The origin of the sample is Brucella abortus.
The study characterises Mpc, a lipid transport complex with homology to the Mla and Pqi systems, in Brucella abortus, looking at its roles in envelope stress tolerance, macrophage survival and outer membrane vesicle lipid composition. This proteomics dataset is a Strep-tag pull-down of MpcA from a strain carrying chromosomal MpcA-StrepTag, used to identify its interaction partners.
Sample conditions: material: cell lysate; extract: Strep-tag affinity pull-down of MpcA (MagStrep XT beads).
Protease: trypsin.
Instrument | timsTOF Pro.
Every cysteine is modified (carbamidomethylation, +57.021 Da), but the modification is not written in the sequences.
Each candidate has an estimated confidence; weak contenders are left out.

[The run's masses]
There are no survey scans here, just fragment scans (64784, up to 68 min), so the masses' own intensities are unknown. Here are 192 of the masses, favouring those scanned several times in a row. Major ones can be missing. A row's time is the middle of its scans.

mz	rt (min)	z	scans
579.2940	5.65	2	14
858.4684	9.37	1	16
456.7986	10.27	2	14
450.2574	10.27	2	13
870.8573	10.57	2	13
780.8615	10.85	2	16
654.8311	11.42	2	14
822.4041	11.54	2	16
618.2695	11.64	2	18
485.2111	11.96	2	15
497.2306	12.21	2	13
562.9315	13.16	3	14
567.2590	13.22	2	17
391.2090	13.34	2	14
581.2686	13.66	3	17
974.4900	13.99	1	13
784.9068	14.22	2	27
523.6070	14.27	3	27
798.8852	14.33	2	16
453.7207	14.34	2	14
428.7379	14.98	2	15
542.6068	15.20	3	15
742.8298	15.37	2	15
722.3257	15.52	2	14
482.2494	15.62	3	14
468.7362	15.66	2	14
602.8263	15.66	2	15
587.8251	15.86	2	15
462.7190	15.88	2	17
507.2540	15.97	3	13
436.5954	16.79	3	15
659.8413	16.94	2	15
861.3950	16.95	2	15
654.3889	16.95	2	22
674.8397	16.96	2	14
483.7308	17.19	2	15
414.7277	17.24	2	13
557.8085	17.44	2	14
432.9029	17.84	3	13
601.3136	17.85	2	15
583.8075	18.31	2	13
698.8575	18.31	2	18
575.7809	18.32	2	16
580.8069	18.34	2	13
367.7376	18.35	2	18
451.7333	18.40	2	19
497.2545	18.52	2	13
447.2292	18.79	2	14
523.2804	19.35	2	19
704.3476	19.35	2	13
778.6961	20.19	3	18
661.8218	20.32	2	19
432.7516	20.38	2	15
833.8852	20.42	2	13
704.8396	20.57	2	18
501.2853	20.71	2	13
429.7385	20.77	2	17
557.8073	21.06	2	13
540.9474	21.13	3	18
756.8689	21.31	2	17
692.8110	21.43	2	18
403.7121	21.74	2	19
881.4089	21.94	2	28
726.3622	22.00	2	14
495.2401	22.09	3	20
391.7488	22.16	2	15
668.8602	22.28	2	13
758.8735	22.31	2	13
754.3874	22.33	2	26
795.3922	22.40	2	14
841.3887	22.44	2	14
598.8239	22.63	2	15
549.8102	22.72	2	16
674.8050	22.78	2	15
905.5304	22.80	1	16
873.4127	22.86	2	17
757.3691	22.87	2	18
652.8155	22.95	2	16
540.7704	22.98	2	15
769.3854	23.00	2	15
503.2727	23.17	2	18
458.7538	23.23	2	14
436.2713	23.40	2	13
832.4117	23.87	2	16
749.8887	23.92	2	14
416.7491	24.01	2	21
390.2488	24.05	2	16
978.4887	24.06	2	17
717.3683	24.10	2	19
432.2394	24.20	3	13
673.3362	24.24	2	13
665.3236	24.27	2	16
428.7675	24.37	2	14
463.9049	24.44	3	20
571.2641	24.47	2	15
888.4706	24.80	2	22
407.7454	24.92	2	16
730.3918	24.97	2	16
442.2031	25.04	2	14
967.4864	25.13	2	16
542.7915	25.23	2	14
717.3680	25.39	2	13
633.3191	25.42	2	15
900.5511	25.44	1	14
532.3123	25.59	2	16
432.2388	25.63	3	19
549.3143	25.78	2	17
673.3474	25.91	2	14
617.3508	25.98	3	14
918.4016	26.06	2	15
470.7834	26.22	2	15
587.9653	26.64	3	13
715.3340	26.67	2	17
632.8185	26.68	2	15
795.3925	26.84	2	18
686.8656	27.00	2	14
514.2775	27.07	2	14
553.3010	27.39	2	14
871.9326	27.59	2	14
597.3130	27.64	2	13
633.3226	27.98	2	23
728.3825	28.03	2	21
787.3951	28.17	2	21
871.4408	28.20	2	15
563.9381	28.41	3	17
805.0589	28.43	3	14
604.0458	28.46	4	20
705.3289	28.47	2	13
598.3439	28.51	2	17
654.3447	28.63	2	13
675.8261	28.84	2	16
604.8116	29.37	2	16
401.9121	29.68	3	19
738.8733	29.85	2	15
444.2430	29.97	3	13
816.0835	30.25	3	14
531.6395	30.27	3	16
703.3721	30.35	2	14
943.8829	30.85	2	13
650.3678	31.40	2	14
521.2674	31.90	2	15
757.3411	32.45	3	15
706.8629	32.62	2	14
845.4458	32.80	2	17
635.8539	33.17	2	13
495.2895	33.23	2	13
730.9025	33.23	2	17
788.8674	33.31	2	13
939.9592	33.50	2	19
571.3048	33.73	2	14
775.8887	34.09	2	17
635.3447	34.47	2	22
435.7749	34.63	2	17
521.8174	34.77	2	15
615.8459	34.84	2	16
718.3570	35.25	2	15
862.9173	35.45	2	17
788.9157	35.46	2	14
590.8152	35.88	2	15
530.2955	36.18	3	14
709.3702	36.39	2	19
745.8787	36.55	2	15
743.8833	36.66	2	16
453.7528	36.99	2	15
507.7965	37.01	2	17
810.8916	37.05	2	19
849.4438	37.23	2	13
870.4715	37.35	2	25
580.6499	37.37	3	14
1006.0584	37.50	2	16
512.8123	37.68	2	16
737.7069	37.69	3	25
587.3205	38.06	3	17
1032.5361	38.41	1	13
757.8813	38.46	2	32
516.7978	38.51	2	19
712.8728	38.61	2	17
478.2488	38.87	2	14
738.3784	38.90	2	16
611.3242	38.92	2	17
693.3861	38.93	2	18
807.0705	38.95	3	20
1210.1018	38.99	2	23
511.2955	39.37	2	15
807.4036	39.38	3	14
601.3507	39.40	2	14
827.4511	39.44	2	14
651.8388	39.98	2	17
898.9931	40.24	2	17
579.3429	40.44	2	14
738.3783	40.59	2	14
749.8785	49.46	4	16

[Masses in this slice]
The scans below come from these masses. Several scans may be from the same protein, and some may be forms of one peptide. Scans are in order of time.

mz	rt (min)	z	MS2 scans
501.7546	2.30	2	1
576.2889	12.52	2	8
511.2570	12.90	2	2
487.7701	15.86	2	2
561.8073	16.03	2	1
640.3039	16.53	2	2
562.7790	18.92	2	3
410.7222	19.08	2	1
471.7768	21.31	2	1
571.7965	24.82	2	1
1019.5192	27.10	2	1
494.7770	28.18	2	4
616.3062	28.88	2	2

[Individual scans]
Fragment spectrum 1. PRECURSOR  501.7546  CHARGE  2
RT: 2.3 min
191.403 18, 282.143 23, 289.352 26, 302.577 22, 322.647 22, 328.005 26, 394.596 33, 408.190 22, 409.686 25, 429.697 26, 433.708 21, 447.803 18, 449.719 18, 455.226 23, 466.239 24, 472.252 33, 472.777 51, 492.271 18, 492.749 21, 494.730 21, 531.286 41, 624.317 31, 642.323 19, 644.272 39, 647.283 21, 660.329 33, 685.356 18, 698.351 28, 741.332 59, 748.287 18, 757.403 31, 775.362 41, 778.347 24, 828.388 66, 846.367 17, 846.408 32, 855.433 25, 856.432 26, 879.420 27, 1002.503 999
Match: ARDEGLADR
Reliability: 90%
From: Cfa, cyclopropane-fatty-acyl-phospholipid synthase (cfa, Q57ER6)
Interpreted peaks: 466.239 (y8²⁺); 492.749 (parent-H2O²⁺); 531.286 (y5); 624.317 (b6-H2O); 642.323 (b6); 660.329 (y6); 775.362 (y7); 828.388 (b8); 1002.503 (parent)

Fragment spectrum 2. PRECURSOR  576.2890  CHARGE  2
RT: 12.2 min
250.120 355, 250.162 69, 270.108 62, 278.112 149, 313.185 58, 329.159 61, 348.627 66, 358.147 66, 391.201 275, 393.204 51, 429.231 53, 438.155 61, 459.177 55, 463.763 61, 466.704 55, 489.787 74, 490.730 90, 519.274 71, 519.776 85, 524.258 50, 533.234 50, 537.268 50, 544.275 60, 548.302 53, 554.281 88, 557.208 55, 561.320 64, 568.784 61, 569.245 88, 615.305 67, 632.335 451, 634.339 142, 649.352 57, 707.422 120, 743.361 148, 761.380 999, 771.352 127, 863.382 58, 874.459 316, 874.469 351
Match: NYIEAEEKR
Reliability: 99%
From: Cfa, cyclopropane-fatty-acyl-phospholipid synthase (cfa, Q57ER6)
Interpreted peaks: 250.120 (a2); 278.112 (b2); 391.201 (b3); 519.274 (y8²⁺); 519.776 (y8²⁺ M+1); 544.275 (y4-NH3); 615.305 (y5-NH3); 632.335 (y5); 743.361 (y6-H2O); 761.380 (y6); 874.459 (y7)

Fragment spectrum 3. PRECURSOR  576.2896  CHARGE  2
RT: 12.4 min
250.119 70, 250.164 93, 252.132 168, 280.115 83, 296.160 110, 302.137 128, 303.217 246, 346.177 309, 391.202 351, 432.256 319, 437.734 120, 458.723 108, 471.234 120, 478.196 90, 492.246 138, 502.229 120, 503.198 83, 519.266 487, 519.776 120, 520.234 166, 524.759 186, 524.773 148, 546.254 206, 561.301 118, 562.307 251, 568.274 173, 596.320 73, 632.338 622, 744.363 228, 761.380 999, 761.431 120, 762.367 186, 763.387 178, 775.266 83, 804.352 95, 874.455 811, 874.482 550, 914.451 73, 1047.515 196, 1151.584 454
Same precursor as scan 2 and at about the same time. Recurring here: that scan's b3, y5, y6, y7 and y8²⁺.
Match: NYIEAEEKR
Reliability: 99%
From: Cfa, cyclopropane-fatty-acyl-phospholipid synthase (cfa, Q57ER6)
Interpreted peaks: 250.119 (a2); 303.217 (y2); 391.202 (b3); 432.256 (y3); 437.734 (y7²⁺); 492.246 (a4); 502.229 (b4-H2O); 519.266 (y8²⁺); 520.234 (b4); 561.301 (y4); 632.338 (y5); 744.363 (y6-NH3); 761.380 (y6); 874.455 (y7)

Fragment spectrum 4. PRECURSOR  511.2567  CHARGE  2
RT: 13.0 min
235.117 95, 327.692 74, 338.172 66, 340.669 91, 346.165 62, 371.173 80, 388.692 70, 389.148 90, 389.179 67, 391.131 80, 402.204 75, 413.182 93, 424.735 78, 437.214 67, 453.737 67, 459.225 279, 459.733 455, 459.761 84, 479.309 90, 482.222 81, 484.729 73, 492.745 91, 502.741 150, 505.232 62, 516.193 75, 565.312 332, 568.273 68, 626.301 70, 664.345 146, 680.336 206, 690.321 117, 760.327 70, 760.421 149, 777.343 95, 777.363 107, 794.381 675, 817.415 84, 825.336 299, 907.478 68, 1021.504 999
Match: NINDKFDR
Reliability: 99%
From: Cfa, cyclopropane-fatty-acyl-phospholipid synthase (cfa, Q57ER6)
Interpreted peaks: 340.669 (y5²⁺); 388.692 (y6-H2O²⁺); 389.179 (y6-NH3²⁺); 437.214 (y3); 502.741 (parent-NH3²⁺); 565.312 (y4); 568.273 (b5-NH3); 680.336 (y5); 777.343 (y6-NH3); 794.381 (y6); 907.478 (y7); 1021.504 (parent)

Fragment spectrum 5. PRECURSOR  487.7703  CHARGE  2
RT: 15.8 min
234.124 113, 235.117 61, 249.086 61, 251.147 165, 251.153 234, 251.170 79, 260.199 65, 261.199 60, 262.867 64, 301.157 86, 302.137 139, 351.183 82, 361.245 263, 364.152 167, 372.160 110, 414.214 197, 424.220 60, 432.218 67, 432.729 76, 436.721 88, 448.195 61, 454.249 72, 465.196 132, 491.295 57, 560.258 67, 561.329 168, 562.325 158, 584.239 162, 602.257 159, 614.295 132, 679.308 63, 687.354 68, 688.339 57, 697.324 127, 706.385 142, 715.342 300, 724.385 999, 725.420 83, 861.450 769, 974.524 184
Match: LHYAETLK
Reliability: 99%
From: Cfa, cyclopropane-fatty-acyl-phospholipid synthase (cfa, Q57ER6)
Interpreted peaks: 234.124 (b4-H2O²⁺); 251.153 (b2); 260.199 (y2); 302.137 (internal AET); 361.245 (y3); 364.152 (internal YAE); 414.214 (b3); 465.196 (internal YAET); 561.329 (y5); 614.295 (b5); 697.324 (b6-H2O); 706.385 (y6-H2O); 715.342 (b6); 724.385 (y6); 861.450 (y7)

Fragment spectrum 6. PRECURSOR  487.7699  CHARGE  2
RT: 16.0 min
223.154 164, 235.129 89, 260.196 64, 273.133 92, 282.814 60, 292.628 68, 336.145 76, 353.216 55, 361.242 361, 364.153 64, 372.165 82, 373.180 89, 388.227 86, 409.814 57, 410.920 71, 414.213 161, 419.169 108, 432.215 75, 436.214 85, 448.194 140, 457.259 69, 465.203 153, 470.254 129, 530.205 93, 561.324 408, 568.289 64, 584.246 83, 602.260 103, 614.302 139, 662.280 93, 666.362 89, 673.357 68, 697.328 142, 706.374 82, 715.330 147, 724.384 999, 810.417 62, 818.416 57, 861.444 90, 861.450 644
The same precursor as scan 5 and at about the same time. The peaks in common include scan 5's b3, b6, y2, y3, y5, y6 and y7.
Match: LHYAETLK
Reliability: 99%
From: Cfa, cyclopropane-fatty-acyl-phospholipid synthase (cfa, Q57ER6)
Interpreted peaks: 223.154 (a2); 260.196 (y2); 361.242 (y3); 372.165 (internal HYA); 414.213 (b3); 561.324 (y5); 697.328 (b6-H2O); 706.374 (y6-H2O); 715.330 (b6); 724.384 (y6); 810.417 (b7-H2O); 861.444 (y7)

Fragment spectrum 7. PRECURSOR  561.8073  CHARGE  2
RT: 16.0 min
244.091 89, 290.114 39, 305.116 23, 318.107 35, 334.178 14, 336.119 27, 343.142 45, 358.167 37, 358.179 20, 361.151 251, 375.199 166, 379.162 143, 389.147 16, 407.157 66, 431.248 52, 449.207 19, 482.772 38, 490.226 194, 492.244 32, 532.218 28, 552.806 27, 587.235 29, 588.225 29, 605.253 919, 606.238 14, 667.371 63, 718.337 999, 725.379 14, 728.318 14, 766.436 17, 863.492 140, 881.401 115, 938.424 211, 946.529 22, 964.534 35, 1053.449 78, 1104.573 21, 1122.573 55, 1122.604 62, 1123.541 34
Match: TGTPVHVHFK
Reliability: 90%
From: Cfa, cyclopropane-fatty-acyl-phospholipid synthase (cfa, Q57ER6)
Interpreted peaks: 431.248 (y3); 482.772 (y8²⁺); 552.806 (parent-H2O²⁺); 667.371 (y5); 766.436 (y6); 863.492 (y7); 946.529 (y8-H2O); 964.534 (y8); 1122.604 (parent)
Another precursor seems to contribute: ADGYIDDAER, charge 2, m/z 562.75; its peaks: 244.091 (b3); 375.199 (y3); 407.157 (b4); 490.226 (y4); 605.253 (y5); 718.337 (y6); 881.401 (y7); 938.424 (y8); 1053.449 (y9)

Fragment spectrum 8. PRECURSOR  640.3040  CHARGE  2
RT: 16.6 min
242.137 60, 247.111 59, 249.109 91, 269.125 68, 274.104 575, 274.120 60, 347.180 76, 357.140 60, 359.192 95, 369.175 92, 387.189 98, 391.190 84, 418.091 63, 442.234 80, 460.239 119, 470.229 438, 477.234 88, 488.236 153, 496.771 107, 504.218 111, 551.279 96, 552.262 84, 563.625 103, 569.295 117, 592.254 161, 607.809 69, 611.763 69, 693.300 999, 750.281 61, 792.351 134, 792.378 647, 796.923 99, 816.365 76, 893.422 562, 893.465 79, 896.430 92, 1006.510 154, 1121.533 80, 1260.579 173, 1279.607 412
Match: TGDLTVTDADGSK
Reliability: 99%
From: Cfa, cyclopropane-fatty-acyl-phospholipid synthase (cfa, Q57ER6)
Interpreted peaks: 274.104 (b3); 359.192 (a4); 369.175 (b4-H2O); 387.189 (b4); 460.239 (a5); 470.229 (b5-H2O); 477.234 (y5); 488.236 (b5); 552.262 (y11-H2O²⁺); 569.295 (b6-H2O); 592.254 (y6); 693.300 (y7); 792.378 (y8); 893.422 (y9); 1006.510 (y10); 1121.533 (y11); 1279.607 (parent)

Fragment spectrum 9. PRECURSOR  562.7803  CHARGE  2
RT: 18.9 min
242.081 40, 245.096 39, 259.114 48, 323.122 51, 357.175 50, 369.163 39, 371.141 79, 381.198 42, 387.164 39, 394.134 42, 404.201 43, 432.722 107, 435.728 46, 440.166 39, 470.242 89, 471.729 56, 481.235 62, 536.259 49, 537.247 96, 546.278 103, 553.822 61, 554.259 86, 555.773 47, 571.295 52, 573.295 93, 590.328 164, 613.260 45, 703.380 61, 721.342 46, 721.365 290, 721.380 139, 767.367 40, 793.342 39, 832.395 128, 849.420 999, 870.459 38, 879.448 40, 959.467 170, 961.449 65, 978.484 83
Match: FQQMNTISR
Reliability: 90%
From: Cfa, cyclopropane-fatty-acyl-phospholipid synthase (cfa, Q57ER6)
Interpreted peaks: 387.164 (b3-NH3); 404.201 (b3); 554.259 (parent-NH3²⁺); 573.295 (y5-NH3); 590.328 (y5); 721.365 (y6); 832.395 (y7-NH3); 849.420 (y7); 959.467 (y8-H2O)

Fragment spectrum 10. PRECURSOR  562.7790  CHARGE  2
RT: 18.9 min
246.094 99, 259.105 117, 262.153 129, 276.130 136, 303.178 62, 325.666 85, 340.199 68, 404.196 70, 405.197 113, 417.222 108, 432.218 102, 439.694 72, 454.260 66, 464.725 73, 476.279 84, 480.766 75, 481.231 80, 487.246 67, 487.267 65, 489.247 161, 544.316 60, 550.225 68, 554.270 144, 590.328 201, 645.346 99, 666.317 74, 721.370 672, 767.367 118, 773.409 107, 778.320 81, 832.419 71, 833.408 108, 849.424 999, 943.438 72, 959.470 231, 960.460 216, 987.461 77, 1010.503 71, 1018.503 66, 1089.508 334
Same precursor as scan 9 and at about the same time. The peaks in common include that scan's b3, y5, y6 and y7.
Match: FQQMNTISR
Reliability: 99%
From: Cfa, cyclopropane-fatty-acyl-phospholipid synthase (cfa, Q57ER6)
Interpreted peaks: 246.094 (internal MN); 259.105 (b2-NH3); 262.153 (y2); 276.130 (b2); 404.196 (b3); 476.279 (y4); 489.247 (y8²⁺); 554.270 (parent-NH3²⁺); 590.328 (y5); 721.370 (y6); 849.424 (y7); 959.470 (y8-H2O); 960.460 (y8-NH3)

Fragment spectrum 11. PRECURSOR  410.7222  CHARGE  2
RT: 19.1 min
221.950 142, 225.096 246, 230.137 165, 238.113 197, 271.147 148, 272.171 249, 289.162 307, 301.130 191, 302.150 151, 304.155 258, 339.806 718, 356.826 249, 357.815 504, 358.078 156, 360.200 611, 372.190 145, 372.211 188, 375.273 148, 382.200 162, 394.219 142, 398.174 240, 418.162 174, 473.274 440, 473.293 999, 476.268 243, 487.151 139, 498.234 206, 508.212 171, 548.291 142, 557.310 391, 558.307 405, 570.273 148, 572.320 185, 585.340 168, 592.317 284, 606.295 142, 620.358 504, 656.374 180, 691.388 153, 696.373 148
Match: EAFLANR
Reliability: 90%
From: Cfa, cyclopropane-fatty-acyl-phospholipid synthase (cfa, Q57ER6)
Interpreted peaks: 289.162 (y2); 360.200 (y3); 620.358 (y5); 691.388 (y6)

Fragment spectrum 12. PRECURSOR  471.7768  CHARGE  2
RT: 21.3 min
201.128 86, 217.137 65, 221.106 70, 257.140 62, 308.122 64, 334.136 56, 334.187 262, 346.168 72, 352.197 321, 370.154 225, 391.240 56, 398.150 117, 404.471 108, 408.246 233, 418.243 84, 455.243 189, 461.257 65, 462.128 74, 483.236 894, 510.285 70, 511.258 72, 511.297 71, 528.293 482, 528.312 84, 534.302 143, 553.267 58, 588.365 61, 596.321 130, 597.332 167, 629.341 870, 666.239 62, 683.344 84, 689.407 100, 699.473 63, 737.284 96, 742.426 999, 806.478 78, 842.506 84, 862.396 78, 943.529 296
Match: TVLTHMIK
Reliability: 99%
From: Cfa, cyclopropane-fatty-acyl-phospholipid synthase (cfa, Q57ER6)
Interpreted peaks: 334.187 (internal LTH-H2O); 352.197 (internal LTH); 370.154 (internal THM); 391.240 (y3); 483.236 (internal LTHM); 510.285 (y4-H2O); 528.293 (y4); 534.302 (b5-H2O); 629.341 (y5); 683.344 (b6); 742.426 (y6)

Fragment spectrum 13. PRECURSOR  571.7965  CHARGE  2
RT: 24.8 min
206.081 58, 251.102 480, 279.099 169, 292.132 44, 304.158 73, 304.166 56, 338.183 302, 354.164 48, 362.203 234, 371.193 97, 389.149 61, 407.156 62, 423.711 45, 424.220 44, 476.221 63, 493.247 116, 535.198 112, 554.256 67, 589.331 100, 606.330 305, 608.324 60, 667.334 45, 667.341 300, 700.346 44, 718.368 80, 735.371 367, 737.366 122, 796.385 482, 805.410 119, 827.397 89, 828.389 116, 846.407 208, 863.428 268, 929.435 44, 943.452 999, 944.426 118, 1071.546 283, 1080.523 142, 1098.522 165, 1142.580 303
Match: AKFELTDYR
Reliability: 99%
From: Cfa, cyclopropane-fatty-acyl-phospholipid synthase (cfa, Q57ER6)
Interpreted peaks: 338.183 (y2); 554.256 (y4); 589.331 (b5); 667.341 (y5); 796.385 (y6); 805.410 (b7); 943.452 (y7); 1071.546 (y8); 1142.580 (parent)
Another precursor seems to contribute: DYQELMNTK, charge 2, m/z 571.26; its peaks: 279.099 (b2); 362.203 (y3); 407.156 (b3); 493.247 (y4); 606.330 (y5); 735.371 (y6); 863.428 (y7)

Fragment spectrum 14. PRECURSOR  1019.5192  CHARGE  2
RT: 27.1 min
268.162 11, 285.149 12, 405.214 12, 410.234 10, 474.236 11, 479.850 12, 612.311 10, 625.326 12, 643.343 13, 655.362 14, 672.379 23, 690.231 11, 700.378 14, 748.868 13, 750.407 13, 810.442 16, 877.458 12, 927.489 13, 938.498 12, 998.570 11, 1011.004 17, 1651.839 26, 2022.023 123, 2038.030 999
Match: ANVTGVTLSEEQHAIANQR
Reliability: 60%
From: Cfa, cyclopropane-fatty-acyl-phospholipid synthase (cfa, Q57ER6), if the peptide is right
Interpreted peaks: 625.326 (b7-H2O); 643.343 (b7); 655.362 (y6-NH3); 672.379 (y6); 748.868 (y13²⁺); 877.458 (y16²⁺); 1011.004 (parent-NH3²⁺); 2038.030 (parent)

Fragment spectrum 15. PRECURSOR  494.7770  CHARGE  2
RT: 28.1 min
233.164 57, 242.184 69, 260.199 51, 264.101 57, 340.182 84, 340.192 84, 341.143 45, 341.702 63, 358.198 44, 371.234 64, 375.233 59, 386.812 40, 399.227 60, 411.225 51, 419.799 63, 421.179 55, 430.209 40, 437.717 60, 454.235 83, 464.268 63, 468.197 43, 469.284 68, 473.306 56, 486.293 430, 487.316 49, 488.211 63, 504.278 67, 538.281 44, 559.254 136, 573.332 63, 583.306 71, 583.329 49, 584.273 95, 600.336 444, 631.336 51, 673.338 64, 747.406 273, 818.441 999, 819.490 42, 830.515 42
Match: AVAFNPELK
Reliability: 99%
From: Cfa, cyclopropane-fatty-acyl-phospholipid synthase (cfa, Q57ER6)
Interpreted peaks: 260.199 (y2); 430.209 (internal AFNP); 486.293 (y4); 583.306 (y5-NH3); 600.336 (y5); 747.406 (y6); 818.441 (y7)

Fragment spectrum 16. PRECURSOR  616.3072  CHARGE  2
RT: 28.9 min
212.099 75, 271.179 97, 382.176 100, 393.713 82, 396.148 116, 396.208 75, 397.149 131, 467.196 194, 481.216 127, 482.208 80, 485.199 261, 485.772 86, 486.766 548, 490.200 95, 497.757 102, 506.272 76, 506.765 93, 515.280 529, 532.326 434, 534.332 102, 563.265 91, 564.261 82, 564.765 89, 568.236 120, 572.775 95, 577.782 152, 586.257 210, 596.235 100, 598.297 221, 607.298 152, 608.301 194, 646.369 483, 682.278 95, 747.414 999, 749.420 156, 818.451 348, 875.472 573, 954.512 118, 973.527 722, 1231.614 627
Match: SDGPGATNPFIR
Reliability: 99%
From: Cfa, cyclopropane-fatty-acyl-phospholipid synthase (cfa, Q57ER6)
Interpreted peaks: 271.179 (y2-NH3); 396.148 (b5-H2O); 485.199 (b6); 486.766 (y9²⁺); 506.272 (y10-H2O²⁺); 506.765 (y10-NH3²⁺); 515.280 (y10²⁺); 532.326 (y4); 568.236 (b7-H2O); 607.298 (parent-H2O²⁺); 646.369 (y5); 682.278 (b8-H2O); 747.414 (y6); 818.451 (y7); 875.472 (y8); 954.512 (y9-H2O); 1231.614 (parent)

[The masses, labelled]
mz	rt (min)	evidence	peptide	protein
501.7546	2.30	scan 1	ARDEGLADR	cfa
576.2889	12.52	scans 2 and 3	NYIEAEEKR	cfa
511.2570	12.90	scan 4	NINDKFDR	cfa
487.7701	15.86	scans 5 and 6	LHYAETLK	cfa
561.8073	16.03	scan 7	TGTPVHVHFK	cfa
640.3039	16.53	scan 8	TGDLTVTDADGSK	cfa
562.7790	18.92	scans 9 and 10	FQQMNTISR	cfa
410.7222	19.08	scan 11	EAFLANR	cfa
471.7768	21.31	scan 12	TVLTHMIK	cfa
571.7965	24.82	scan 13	AKFELTDYR	cfa
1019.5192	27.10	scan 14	ANVTGVTLSEEQHAIANQR (uncertain)	cfa, if the peptide is right
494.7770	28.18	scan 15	AVAFNPELK	cfa
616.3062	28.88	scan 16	SDGPGATNPFIR	cfa

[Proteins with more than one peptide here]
- Scans 1, 2, 3, 4, 5, 6, 7, 8, 9, 10, 11, 12, 13, 15 and 16: 12 peptides of Cfa, cyclopropane-fatty-acyl-phospholipid synthase (cfa, Q57ER6). These scans cover residues 7-27, 34-43, 50-58, 109-117, 217-242, 282-293, 327-334, 338-344 and 394-402 of its 426 residues. Scan 14 may belong here too.